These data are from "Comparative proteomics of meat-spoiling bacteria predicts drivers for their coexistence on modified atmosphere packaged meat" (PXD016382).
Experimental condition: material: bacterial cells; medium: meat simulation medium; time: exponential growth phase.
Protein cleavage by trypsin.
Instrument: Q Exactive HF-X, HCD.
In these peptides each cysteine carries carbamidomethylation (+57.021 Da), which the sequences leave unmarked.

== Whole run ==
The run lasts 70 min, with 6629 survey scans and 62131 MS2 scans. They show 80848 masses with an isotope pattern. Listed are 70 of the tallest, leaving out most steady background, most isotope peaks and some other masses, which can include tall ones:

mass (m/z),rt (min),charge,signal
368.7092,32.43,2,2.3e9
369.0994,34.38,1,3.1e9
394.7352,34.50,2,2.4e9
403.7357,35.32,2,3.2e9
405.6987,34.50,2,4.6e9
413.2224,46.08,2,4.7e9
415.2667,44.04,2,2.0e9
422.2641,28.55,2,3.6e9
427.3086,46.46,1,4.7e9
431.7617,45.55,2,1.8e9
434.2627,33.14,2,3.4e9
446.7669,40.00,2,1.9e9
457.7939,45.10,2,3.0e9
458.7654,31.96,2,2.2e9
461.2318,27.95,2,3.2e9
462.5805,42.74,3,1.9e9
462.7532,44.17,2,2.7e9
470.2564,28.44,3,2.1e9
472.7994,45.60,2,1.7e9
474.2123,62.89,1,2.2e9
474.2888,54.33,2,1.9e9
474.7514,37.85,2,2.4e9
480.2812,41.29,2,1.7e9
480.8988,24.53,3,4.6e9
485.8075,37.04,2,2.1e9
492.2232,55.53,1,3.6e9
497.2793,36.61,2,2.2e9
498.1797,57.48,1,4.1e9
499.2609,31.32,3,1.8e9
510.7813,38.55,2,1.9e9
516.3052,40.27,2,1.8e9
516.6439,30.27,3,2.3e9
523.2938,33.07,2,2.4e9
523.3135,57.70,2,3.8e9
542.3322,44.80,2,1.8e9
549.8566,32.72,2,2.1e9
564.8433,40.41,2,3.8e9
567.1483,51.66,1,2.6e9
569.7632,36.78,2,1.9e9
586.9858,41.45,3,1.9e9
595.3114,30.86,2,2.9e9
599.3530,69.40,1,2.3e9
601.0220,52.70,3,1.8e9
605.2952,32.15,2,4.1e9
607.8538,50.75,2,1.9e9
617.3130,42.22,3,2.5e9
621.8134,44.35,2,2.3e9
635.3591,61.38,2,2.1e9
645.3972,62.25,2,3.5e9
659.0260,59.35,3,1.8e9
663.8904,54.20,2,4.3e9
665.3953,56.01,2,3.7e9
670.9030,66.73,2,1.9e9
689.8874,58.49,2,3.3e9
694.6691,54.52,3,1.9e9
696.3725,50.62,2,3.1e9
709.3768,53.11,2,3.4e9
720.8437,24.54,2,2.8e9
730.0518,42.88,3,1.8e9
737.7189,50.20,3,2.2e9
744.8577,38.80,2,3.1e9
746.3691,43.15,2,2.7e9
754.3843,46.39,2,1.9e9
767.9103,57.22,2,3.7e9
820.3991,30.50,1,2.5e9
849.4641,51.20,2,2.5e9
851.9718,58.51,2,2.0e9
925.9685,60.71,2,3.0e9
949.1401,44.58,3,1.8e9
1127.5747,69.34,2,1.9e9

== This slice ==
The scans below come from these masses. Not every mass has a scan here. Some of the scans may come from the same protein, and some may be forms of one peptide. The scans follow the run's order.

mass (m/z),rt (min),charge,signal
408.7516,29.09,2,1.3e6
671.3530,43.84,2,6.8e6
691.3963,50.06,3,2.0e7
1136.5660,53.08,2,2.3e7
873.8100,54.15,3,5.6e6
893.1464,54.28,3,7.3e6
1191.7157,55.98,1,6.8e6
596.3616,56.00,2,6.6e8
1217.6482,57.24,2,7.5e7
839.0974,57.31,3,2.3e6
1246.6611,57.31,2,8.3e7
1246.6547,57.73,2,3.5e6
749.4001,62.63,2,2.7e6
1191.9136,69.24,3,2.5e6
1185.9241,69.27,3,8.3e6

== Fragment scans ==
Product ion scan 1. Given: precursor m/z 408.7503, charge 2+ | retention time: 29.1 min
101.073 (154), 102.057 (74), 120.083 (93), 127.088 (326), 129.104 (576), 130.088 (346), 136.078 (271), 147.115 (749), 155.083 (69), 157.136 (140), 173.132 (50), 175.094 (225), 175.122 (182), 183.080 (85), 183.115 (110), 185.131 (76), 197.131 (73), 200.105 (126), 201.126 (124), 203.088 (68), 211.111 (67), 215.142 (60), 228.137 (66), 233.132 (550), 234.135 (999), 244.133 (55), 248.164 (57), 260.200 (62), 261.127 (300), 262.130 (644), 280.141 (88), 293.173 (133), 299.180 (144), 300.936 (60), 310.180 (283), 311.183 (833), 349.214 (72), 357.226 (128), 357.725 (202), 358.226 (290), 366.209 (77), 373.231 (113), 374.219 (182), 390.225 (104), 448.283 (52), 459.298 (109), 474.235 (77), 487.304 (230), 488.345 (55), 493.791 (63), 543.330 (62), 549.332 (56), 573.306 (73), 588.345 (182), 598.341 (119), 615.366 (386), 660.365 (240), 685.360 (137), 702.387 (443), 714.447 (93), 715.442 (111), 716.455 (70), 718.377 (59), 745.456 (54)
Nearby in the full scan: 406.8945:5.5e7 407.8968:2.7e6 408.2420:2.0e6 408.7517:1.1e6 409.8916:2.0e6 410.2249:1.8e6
Proposed peptides:
* ALT(-h2o)TVTTK (confidence 40%)
* none of these (confidence 60%)
Fragment matches: 129.104 y1-H2O+ | 130.088 y1-NH3+ | 147.115 y1+ | 157.136 a2+ | 185.131 b2+ | 248.164 y2+ | 349.214 y3+ | 373.231 y7++ | 448.283 y4+ | 549.332 y5+ | 745.456 y7+

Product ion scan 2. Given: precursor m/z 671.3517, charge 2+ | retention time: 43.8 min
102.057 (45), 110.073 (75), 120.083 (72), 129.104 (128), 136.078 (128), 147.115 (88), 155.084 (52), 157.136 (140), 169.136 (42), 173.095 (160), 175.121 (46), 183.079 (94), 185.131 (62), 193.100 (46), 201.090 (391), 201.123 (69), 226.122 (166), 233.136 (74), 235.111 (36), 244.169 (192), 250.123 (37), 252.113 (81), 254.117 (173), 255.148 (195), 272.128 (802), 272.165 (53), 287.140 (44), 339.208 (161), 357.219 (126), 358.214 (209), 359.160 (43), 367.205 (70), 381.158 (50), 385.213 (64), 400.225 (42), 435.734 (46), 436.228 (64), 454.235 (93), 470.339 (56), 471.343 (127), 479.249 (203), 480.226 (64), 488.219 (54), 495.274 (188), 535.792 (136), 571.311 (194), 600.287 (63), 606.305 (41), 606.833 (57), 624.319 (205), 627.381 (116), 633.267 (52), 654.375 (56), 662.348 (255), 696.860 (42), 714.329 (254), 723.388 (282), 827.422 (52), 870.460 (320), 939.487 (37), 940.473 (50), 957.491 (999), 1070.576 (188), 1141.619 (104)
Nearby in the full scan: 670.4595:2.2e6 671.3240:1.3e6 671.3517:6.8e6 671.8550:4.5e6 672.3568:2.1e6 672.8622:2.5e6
Proposed peptides:
* EAAISFVEHNPK (confidence 99%)
Fragment matches: 102.057 a1+ | 110.073 imm H | 120.083 imm F | 129.104 y1-H2O+ | 147.115 y1+ | 157.136 int AI-CO | 173.095 a2+ | 183.079 b2-H2O+ | 185.131 int AI | 201.090 b2+ | 235.111 int SF | 244.169 y2+ | 252.113 int HN | 254.117 b3-H2O+ | 272.128 b3+ | 272.165 int AIS | 357.219 a4+ | 358.214 y3+ | 367.205 b4-H2O+ | 381.158 int EHN | 385.213 b4+ | 435.734 y7++ | 454.235 b5-H2O+ | 479.249 y8++ | 480.226 int VEHN | 495.274 y4+ | 535.792 y9++ | 571.311 y10++ | 606.305 y5-H2O+ | 606.833 y11++ | 624.319 y5+ | 662.348 precursor-H2O++ | 723.388 y6+ | 870.460 y7+ | 939.487 y8-H2O+ | 940.473 y8-NH3+ | 957.491 y8+ | 1070.576 y9+ | 1141.619 y10+

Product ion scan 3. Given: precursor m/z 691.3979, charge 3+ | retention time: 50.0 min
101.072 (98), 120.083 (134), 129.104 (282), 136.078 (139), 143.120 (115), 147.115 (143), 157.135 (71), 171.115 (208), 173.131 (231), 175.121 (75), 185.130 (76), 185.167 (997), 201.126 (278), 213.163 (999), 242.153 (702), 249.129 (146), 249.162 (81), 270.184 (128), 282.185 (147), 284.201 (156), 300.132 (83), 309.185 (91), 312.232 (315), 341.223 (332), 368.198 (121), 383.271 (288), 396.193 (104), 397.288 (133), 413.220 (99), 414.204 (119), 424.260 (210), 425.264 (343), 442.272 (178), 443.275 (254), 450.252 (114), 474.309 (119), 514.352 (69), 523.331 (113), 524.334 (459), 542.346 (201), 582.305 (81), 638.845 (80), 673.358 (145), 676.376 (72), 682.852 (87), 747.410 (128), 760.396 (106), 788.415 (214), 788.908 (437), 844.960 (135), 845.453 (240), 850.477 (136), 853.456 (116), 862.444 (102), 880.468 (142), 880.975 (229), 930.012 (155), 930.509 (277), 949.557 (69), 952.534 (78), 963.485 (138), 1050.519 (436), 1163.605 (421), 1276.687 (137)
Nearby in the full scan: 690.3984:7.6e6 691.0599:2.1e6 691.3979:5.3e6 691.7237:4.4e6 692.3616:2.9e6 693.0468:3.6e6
Proposed peptides:
* IVVALGGNAILSTDASDKAQK as its M+1 isotope (confidence 90%)
* IVVALGGN(deam)AILSTDASDKAQK (confidence 10%)
Fragment matches, assuming the first: 101.072 imm Q | 129.104 y1-H2O+ | 147.115 y1+ | 185.167 a2+ | 213.163 b2+ | 242.153 int ALG | 270.184 int VVA | 284.201 int VAL | 300.132 int GGNA | 312.232 b3+ | 341.223 int VALG | 383.271 b4+ | 474.309 y4+ | 582.305 y11++ | 638.845 y12++ | 676.376 y6+ | 747.410 y7+ | 788.415 y16++ | 844.960 y17++ | 862.444 y8+ | 880.468 y18++ | 880.975 y18++ isotope | 930.012 y19++ | 930.509 y19++ isotope | 963.485 y9+ | 1050.519 y10+ | 1163.605 y11+ | 1276.687 y12+

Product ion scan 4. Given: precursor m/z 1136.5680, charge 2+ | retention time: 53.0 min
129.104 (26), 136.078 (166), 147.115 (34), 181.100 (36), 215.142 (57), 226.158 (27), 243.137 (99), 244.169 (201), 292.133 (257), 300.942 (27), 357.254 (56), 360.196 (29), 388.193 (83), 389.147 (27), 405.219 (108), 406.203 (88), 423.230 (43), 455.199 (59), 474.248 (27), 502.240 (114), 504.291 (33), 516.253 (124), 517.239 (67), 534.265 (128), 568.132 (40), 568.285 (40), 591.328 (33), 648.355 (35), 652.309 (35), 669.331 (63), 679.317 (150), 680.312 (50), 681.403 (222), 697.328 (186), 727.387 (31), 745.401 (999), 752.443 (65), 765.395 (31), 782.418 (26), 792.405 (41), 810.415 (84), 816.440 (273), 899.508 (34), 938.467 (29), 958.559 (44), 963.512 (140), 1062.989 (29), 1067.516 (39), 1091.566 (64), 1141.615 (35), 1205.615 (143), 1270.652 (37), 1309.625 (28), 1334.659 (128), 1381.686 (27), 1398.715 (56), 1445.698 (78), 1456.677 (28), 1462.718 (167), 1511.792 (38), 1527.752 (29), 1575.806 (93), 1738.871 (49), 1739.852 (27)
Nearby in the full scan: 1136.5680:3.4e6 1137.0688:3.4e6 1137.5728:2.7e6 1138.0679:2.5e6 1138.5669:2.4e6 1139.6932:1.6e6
Proposed peptides:
* ELYQYIQENQFAPGSM(ox)LPK (confidence 99%)
Fragment matches: 129.104 y1-H2O+ | 136.078 imm Y | 147.115 y1+ | 215.142 a2+ | 226.158 y2-H2O+ | 243.137 b2+ | 244.169 y2+ | 292.133 int YQ | 357.254 y3+ | 388.193 b3-H2O+ | 405.219 int LYQ | 406.203 b3+ | 455.199 int YQY | 502.240 int PGSM(ox)L | 504.291 y4+ | 516.253 b4-H2O+ | 517.239 b4-NH3+ | 534.265 b4+ | 568.285 int LYQY | 591.328 y5+ | 669.331 a5+ | 679.317 b5-H2O+ | 681.403 y7-CH4SO+ | 697.328 b5+ | 727.387 y7-H2O+ | 745.401 y7+ | 752.443 y8-CH4SO+ | 782.418 a6+ | 792.405 b6-H2O+ | 810.415 b6+ | 816.440 y8+ | 899.508 y9-CH4SO+ | 938.467 b7+ | 963.512 y9+ | 1067.516 b8+ | 1091.566 y10+ | 1141.615 y11-CH4SO+ | 1205.615 y11+ | 1270.652 y12-CH4SO+ | 1309.625 b10+ | 1334.659 y12+ | 1398.715 y13-CH4SO+ | 1445.698 y13-NH3+ | 1462.718 y13+ | 1575.806 y14+ | 1738.871 y15+

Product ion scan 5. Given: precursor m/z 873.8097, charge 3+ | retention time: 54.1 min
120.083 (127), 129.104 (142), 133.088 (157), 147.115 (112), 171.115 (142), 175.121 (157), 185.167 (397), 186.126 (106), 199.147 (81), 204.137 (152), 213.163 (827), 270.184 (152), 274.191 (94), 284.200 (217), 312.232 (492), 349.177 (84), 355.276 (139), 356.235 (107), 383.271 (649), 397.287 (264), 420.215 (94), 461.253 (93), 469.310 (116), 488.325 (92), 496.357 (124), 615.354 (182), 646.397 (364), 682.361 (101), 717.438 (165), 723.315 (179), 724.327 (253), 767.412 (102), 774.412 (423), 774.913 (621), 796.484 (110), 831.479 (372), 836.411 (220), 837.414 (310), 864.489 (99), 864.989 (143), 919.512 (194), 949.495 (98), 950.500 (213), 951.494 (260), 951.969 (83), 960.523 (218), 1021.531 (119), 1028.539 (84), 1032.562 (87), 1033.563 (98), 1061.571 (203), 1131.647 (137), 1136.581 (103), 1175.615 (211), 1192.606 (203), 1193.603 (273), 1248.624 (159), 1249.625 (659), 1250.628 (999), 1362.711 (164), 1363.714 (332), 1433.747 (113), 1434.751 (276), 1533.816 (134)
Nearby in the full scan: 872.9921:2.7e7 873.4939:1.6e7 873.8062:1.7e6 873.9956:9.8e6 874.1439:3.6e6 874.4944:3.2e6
Proposed peptides:
* GKAVITSLENLGNFNTENAGTTIVR (confidence 99%)
Fragment matches: 120.083 imm F | 175.121 y1+ | 186.126 b2+ | 274.191 y2+ | 356.235 b4+ | 488.325 y4+ | 646.397 y6+ | 717.438 y7+ | 831.479 y8+ | 960.523 y9+ | 1061.571 y10+ | 1175.615 y11+
Another precursor seems to contribute: IVVALGGNAILSTDASDK, 2+, precursor 872.49. Ions: 147.115 y1+ | 213.163 b2+ | 312.232 b3+ | 349.177 y3+ | 383.271 b4+ | 420.215 y4+ | 496.357 b5+ | 836.411 y8+ | 949.495 y9+ | 1248.624 y13+

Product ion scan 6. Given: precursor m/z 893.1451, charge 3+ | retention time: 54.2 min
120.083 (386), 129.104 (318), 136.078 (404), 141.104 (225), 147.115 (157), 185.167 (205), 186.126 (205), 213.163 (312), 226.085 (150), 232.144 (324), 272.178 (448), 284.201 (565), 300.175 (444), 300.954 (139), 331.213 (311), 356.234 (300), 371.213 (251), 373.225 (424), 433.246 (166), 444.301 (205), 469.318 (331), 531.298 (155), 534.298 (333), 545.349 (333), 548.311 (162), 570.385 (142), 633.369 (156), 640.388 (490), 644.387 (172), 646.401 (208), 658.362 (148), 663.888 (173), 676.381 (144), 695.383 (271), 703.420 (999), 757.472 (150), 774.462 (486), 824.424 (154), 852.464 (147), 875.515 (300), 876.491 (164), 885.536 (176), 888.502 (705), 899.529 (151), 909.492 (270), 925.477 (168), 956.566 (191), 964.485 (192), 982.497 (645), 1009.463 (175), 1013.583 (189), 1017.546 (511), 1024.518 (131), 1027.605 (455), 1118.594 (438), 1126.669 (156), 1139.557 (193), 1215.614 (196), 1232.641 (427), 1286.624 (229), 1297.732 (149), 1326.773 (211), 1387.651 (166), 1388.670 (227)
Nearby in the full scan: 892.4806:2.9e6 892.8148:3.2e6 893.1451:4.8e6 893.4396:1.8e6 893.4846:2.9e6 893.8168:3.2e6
Proposed peptides:
* GKAVITSLENLGNFNTENAGTTIVRG as its M+1 isotope (confidence 80%)
* GKAVITSLENLGN(deam)FNTENAGTTIVRG (confidence 10%)
* GKAVITSLENLGNFN(deam)TENAGTTIVRG (confidence 5%)
Fragment matches, assuming the first: 120.083 imm F | 186.126 b2+ | 232.144 y2+ | 284.201 int AVI | 331.213 y3+ | 356.234 b4+ | 444.301 y4+ | 469.318 b5+ | 545.349 y5+ | 646.401 y6+ | 703.420 y7+ | 774.462 y8+ | 888.502 y9+ | 899.529 b9+ | 1013.583 b10+ | 1017.546 y10+ | 1118.594 y11+ | 1126.669 b11+ | 1215.614 y12-NH3+ | 1232.641 y12+ | 1297.732 b13+

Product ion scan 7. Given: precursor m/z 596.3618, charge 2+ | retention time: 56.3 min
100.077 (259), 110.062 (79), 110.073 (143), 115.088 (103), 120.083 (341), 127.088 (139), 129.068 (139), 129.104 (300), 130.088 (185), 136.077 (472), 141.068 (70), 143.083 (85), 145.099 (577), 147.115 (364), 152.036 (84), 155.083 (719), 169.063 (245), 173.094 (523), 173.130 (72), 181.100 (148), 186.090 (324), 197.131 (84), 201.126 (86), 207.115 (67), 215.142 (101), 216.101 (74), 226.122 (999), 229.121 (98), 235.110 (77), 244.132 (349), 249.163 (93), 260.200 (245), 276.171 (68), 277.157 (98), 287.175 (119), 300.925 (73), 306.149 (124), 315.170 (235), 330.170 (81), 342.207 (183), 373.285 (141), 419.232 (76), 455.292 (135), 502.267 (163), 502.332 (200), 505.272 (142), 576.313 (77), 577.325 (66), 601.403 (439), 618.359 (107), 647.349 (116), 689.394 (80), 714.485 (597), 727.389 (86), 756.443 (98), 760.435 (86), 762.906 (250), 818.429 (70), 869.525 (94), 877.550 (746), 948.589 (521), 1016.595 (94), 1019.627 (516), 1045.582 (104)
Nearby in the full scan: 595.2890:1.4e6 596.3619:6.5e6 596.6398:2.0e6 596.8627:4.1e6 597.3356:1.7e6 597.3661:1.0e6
Proposed peptides:
* ATAAYLVEIIK (confidence 99%)
Fragment matches: 115.088 int AA-CO | 129.104 y1-H2O+ | 130.088 y1-NH3+ | 136.077 imm Y | 143.083 int AA | 145.099 a2+ | 147.115 y1+ | 155.083 b2-H2O+ | 173.094 b2+ | 201.126 int VE-CO | 207.115 int AY-CO | 226.122 b3-H2O+ | 229.121 int VE | 235.110 int AY | 244.132 b3+ | 249.163 int YL-CO | 260.200 y2+ | 277.157 int YL | 287.175 a4+ | 306.149 int AAY | 315.170 b4+ | 342.207 int LVE | 373.285 y3+ | 419.232 int AAYL | 455.292 int LVEI | 502.332 y4+ | 505.272 int YLVE | 601.403 y5+ | 714.485 y6+ | 877.550 y7+ | 948.589 y8+ | 1019.627 y9+

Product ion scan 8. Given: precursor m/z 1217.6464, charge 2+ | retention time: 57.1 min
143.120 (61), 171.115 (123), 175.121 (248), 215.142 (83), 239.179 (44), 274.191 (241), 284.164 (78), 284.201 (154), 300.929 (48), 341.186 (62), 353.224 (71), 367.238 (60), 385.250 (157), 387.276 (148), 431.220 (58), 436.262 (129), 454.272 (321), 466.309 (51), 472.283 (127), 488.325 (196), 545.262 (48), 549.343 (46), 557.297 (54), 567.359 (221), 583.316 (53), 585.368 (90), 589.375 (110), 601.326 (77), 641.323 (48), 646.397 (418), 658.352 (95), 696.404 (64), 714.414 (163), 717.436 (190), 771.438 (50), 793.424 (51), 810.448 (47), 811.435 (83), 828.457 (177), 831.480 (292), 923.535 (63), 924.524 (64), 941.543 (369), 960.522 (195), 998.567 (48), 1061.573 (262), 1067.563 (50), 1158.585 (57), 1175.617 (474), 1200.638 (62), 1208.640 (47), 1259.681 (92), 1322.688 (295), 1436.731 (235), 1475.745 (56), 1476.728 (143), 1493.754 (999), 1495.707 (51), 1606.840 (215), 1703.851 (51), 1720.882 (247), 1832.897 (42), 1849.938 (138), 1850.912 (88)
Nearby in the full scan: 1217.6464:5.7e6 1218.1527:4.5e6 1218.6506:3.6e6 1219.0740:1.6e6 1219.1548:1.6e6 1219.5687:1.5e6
Compared with scan 5, this peptide measures about 185.13 Da lighter. Shared peaks include that scan's y2+, y4+, y6+, y7+, y8+, y9+, y10+ and y11+.
Proposed peptides:
* AVITSLENLGNFNTENAGTTIVR (confidence 99%)
Fragment matches: 143.120 a2+ | 171.115 b2+ | 175.121 y1+ | 215.142 int IT | 274.191 y2+ | 284.201 b3+ | 367.238 b4-H2O+ | 385.250 b4+ | 387.276 y3+ | 431.220 int TSLE | 454.272 b5-H2O+ | 472.283 b5+ | 488.325 y4+ | 567.359 b6-H2O+ | 585.368 b6+ | 589.375 y5+ | 646.397 y6+ | 696.404 b7-H2O+ | 714.414 b7+ | 717.436 y7+ | 810.448 b8-H2O+ | 811.435 b8-NH3+ | 828.457 b8+ | 831.480 y8+ | 923.535 b9-H2O+ | 924.524 b9-NH3+ | 941.543 b9+ | 960.522 y9+ | 998.567 b10+ | 1061.573 y10+ | 1158.585 y11-NH3+ | 1175.617 y11+ | 1208.640 precursor-H2O++ | 1259.681 b12+ | 1322.688 y12+ | 1436.731 y13+ | 1475.745 y14-H2O+ | 1476.728 y14-NH3+ | 1493.754 y14+ | 1606.840 y15+ | 1703.851 y16-NH3+ | 1720.882 y16+ | 1832.897 y17-NH3+ | 1849.938 y17+

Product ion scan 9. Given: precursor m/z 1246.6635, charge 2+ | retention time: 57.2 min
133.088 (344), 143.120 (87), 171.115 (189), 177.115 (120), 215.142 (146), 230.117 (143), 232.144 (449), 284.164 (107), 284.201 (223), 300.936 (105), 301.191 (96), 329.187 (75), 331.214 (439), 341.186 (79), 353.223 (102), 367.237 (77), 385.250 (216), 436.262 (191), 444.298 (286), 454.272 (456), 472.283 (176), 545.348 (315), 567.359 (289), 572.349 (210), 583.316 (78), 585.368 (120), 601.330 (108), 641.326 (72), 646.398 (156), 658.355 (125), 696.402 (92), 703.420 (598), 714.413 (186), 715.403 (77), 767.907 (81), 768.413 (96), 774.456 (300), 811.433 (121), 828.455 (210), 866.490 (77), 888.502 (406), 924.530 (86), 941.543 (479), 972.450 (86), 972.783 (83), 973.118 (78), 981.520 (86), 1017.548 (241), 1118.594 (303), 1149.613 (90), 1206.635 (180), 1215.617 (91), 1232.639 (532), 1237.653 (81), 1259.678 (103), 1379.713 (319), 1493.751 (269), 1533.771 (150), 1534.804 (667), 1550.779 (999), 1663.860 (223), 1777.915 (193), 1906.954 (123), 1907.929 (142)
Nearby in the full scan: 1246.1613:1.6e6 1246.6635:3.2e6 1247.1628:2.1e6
Proposed peptides:
* AVITSLENLGNFNTENAGTTIVRG as its M+1 isotope (confidence 99%)
Fragment matches: 143.120 a2+ | 171.115 b2+ | 215.142 int IT | 230.117 int AGT | 232.144 y2+ | 284.201 b3+ | 331.214 y3+ | 367.237 b4-H2O+ | 385.250 b4+ | 444.298 y4+ | 454.272 b5-H2O+ | 472.283 b5+ | 545.348 y5+ | 567.359 b6-H2O+ | 585.368 b6+ | 646.398 y6+ | 696.402 b7-H2O+ | 703.420 y7+ | 714.413 b7+ | 774.456 y8+ | 811.433 b8-NH3+ | 828.455 b8+ | 888.502 y9+ | 941.543 b9+ | 1017.548 y10+ | 1118.594 y11+ | 1215.617 y12-NH3+ | 1232.639 y12+ | 1237.653 precursor-NH3++ | 1259.678 b12+ | 1379.713 y13+ | 1493.751 y14+ | 1550.779 y15+ | 1663.860 y16+ | 1777.915 y17+ | 1906.954 y18+

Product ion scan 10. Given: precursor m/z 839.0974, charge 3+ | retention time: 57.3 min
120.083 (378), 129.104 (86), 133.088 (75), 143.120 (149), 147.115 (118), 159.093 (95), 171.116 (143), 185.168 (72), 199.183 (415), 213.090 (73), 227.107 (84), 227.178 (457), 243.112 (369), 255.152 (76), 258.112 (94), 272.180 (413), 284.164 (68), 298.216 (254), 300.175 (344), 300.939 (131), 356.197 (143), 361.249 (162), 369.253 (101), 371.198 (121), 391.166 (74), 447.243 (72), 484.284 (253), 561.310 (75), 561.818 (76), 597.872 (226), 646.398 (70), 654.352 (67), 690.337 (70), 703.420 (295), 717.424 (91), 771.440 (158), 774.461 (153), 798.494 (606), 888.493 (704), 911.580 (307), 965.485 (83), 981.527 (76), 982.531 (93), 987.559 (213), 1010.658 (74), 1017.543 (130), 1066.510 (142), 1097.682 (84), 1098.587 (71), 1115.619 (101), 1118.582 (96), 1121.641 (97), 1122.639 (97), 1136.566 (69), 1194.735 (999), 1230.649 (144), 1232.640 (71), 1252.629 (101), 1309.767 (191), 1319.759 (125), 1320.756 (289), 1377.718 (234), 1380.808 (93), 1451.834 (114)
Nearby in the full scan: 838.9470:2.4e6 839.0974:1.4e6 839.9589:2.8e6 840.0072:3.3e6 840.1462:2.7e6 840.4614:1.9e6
Proposed peptides:
* AVITSLENLGNFNTENAGTTIVRG plus an aluminium ion in place of three protons (+23.958 Da), site not determined (confidence 40%)
* none of these (confidence 60%)
Fragment matches: 120.083 imm F | 143.120 a2+ | 171.116 b2+ | 243.112 int NAG | 646.398 y6+ | 703.420 y7+ | 774.461 y8+ | 888.493 y9+ | 965.485 b9+ | 1017.543 y10+ | 1118.582 y11+ | 1136.566 b11+ | 1232.640 y12+

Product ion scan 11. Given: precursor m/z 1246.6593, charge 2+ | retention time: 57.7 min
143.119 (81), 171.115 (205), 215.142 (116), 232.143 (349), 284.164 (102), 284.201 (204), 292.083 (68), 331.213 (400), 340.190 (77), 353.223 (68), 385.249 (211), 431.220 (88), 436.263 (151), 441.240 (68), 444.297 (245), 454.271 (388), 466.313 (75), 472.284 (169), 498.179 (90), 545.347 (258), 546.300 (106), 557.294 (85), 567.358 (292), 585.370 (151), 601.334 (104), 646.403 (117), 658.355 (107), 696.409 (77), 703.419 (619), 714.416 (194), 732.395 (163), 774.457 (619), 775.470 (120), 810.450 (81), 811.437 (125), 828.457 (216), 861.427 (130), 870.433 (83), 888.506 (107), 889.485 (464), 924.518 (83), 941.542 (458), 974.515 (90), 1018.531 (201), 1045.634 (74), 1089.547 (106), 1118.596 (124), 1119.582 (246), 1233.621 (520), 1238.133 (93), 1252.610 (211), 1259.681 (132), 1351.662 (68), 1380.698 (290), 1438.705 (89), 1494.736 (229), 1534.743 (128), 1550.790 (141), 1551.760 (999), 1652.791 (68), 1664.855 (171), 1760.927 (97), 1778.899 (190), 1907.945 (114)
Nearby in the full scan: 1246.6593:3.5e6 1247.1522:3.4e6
Relative to scan 8, the neutral mass is about 58.03 Da heavier. Recurring here: scan 8's b3+, b4+, b5+, b6+, b7+, b8+, b9+ and b12+. Moved by the same mass: that scan's y9+ to 1018.531 (y10+ here), y10+ to 1119.582 (y11+ here), y11+ to 1233.621 (y12+ here), y12+ to 1380.698 (y13+ here), y13+ to 1494.736 (y14+ here).
Proposed peptides:
* AVITSLENLGNFNTEN(deam)AGTTIVRG (confidence 99%)
Fragment matches: 143.119 a2+ | 171.115 b2+ | 215.142 int IT | 232.143 y2+ | 284.201 b3+ | 331.213 y3+ | 385.249 b4+ | 431.220 int TSLE | 444.297 y4+ | 454.271 b5-H2O+ | 472.284 b5+ | 545.347 y5+ | 567.358 b6-H2O+ | 585.370 b6+ | 646.403 y6+ | 696.409 b7-H2O+ | 703.419 y7+ | 714.416 b7+ | 774.457 y8+ | 810.450 b8-H2O+ | 811.437 b8-NH3+ | 828.457 b8+ | 889.485 y9+ | 924.518 b9-NH3+ | 941.542 b9+ | 1018.531 y10+ | 1119.582 y11+ | 1233.621 y12+ | 1238.133 precursor-NH3++ | 1259.681 b12+ | 1380.698 y13+ | 1494.736 y14+ | 1534.743 y15-NH3+ | 1551.760 y15+ | 1664.855 y16+ | 1778.899 y17+ | 1907.945 y18+

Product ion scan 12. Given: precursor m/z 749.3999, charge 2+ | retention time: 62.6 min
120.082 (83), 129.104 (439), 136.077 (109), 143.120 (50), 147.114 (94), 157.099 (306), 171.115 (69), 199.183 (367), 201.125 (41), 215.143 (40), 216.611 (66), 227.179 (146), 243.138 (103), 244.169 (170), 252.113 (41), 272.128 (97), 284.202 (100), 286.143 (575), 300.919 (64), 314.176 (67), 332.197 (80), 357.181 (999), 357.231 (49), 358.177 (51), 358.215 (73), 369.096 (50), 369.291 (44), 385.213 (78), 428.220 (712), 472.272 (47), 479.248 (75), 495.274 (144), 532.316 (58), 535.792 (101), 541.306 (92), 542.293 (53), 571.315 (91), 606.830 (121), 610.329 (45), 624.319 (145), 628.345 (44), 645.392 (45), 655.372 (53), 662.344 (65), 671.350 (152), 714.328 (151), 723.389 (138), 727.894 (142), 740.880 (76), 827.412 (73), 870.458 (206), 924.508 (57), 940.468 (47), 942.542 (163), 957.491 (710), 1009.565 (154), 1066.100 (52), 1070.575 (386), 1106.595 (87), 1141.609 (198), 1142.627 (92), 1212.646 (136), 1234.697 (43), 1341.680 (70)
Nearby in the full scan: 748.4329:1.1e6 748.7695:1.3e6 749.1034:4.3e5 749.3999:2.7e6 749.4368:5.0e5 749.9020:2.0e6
Compared with scan 2, this peptide measures about 156.10 Da heavier. The peaks in common include that scan's y7+, y8+, y8++, y9+, y9++, y10+, y10++ and y11++. Shifted by that mass: scan 2's b2+ to 357.181 (b3+ here), b3+ to 428.220 (b4+ here), b4+ to 541.306 (b5+ here).
Proposed peptides:
* (carb)-IEAAISFVEHNPK (confidence 85%)
* none of these (confidence 15%)
Fragment matches: 120.082 imm F | 129.104 a1+ | 147.114 y1+ | 157.099 b1+ | 201.125 int IS | 244.169 y2+ | 252.113 int HN | 272.128 int EAA | 286.143 b2+ | 357.181 b3+ | 358.215 y3+ | 385.213 int EAAI | 428.220 b4+ | 479.248 y8++ | 495.274 y4+ | 535.792 y9++ | 541.306 b5+ | 571.315 y10++ | 606.830 y11++ | 610.329 b6-H2O+ | 624.319 y5+ | 662.344 y12-H2O++ | 671.350 y12++ | 723.389 y6+ | 740.880 precursor-NH3++ | 870.458 y7+ | 940.468 y8-NH3+ | 957.491 y8+ | 1070.575 y9+ | 1141.609 y10+ | 1212.646 y11+

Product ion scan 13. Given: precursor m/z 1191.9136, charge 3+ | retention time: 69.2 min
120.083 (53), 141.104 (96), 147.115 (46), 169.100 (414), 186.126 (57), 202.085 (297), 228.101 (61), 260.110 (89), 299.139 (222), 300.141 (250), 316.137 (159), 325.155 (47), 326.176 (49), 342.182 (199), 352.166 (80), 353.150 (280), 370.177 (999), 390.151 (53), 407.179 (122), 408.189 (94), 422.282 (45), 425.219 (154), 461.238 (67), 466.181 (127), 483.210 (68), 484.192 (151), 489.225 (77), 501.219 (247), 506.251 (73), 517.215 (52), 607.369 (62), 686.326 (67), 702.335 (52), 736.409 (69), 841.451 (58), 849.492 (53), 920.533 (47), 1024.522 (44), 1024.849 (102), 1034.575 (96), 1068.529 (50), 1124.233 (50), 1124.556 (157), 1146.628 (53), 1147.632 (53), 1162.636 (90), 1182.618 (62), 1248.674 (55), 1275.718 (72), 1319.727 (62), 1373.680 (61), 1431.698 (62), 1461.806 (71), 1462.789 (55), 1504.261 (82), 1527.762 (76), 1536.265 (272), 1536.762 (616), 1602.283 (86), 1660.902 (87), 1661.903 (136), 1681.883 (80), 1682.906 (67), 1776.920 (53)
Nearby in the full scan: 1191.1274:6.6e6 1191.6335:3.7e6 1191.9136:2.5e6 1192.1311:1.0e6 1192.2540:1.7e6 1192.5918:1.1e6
Proposed peptides:
* SNPAMPLDTCVAM(ox)TQ(deam)GSIGYWLQNALENAFKK as its M+1 isotope (confidence 85%)
* none of these (confidence 15%)
Fragment matches: 120.083 imm F | 141.104 int PA-CO | 147.115 y1+ | 169.100 int PA | 202.085 b2+ | 260.110 int CV | 299.139 b3+ | 300.141 int PAM | 326.176 int PLD | 342.182 a4+ | 352.166 b4-H2O+ | 353.150 b4-NH3+ | 370.177 b4+ | 407.179 int GYW | 422.282 y3+ | 483.210 b5-H2O+ | 484.192 b5-NH3+ | 501.219 b5+ | 607.369 y5+ | 686.326 int PLDTCV | 736.409 y6+ | 841.451 y14++ | 849.492 y7+ | 920.533 y8+ | 1034.575 y9+ | 1124.556 y30+++ | 1162.636 y10+ | 1275.718 y11+ | 1431.698 y25++ | 1461.806 y12+ | 1527.762 y27-H2O++ | 1536.762 y27++ | 1602.283 y28++ | 1681.883 y14+

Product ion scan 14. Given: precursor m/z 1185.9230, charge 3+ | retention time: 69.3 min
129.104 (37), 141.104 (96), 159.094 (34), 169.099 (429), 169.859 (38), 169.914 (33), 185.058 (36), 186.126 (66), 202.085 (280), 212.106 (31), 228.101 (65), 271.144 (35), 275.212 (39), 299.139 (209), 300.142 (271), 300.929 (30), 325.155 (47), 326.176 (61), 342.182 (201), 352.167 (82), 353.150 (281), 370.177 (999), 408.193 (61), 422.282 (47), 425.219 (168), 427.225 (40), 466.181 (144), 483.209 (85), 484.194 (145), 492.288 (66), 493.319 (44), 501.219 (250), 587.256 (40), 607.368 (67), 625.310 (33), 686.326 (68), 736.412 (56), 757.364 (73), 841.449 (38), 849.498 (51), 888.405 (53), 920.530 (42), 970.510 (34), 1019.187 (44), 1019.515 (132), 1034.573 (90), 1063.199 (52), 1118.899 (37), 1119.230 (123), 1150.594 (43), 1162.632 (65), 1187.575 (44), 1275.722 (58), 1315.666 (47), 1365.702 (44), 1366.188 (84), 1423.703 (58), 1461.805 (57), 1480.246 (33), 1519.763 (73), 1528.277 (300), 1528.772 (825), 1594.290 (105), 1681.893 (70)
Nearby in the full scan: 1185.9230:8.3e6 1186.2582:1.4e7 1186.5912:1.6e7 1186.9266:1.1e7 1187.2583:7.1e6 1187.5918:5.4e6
Proposed peptides:
* SNPAMPLDTCVAMTQGSIGYWLQNALENAFKK (confidence 99%)
Fragment matches: 129.104 y1-H2O+ | 141.104 int PA-CO | 159.094 imm W | 169.099 int PA | 185.058 b2-NH3+ | 202.085 b2+ | 212.106 int NP | 271.144 a3+ | 275.212 y2+ | 299.139 b3+ | 300.142 int PAM | 326.176 int PLD | 342.182 a4+ | 352.167 b4-H2O+ | 353.150 b4-NH3+ | 370.177 b4+ | 422.282 y3+ | 427.225 int PLDT | 483.209 b5-H2O+ | 484.194 b5-NH3+ | 493.319 y4+ | 501.219 b5+ | 587.256 int PLDTC | 607.368 y5+ | 625.310 int PAMPLD | 686.326 int PLDTCV | 736.412 y6+ | 841.449 y14++ | 849.498 y7+ | 920.530 y8+ | 1034.573 y9+ | 1118.899 y30+++ | 1119.230 y30+++ isotope | 1162.632 y10+ | 1275.722 y11+ | 1365.702 y24++ | 1461.805 y12+ | 1519.763 y27-NH3++ | 1528.277 y27++ | 1528.772 y27++ isotope | 1681.893 y14+

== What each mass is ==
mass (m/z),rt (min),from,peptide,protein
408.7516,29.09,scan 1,ALT(-h2o)TVTTK (only a guess),"arcC, if the peptide is right"
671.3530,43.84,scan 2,EAAISFVEHNPK,arcC
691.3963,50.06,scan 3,IVVALGGNAILSTDASDKAQK as its M+1 isotope,arcC
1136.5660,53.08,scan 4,ELYQYIQENQFAPGSM(ox)LPK,arcC
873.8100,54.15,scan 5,GKAVITSLENLGNFNTENAGTTIVR,arcC
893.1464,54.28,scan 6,GKAVITSLENLGNFNTENAGTTIVRG as its M+1 isotope (uncertain),arcC
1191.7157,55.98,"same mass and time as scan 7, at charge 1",ATAAYLVEIIK,arcC
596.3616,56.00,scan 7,ATAAYLVEIIK,arcC
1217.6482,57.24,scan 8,AVITSLENLGNFNTENAGTTIVR,arcC
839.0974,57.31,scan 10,AVITSLENLGNFNTENAGTTIVRG with an aluminium ion in place of three protons (+23.958 Da); the site is not settled (only a guess),"arcC, if the peptide is right"
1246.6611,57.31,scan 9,AVITSLENLGNFNTENAGTTIVRG as its M+1 isotope,arcC
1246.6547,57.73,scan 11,AVITSLENLGNFNTEN(deam)AGTTIVRG,arcC
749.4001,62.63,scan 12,(carb)-IEAAISFVEHNPK,arcC
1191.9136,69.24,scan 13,SNPAMPLDTCVAM(ox)TQ(deam)GSIGYWLQNALENAFKK as its M+1 isotope,arcC
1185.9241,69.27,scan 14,SNPAMPLDTCVAMTQGSIGYWLQNALENAFKK,arcC

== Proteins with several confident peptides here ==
- Scans 2, 3, 4, 5, 6, 7, 8, 9, 11, 12, 13 and 14: 10 peptides of Carbamate kinase (arcC, A0AAW9JQ06). These scans cover residues 6-26, 31-41, 70-101 and 257-314 of its 314 residues. Scans 1 and 10 may belong here too.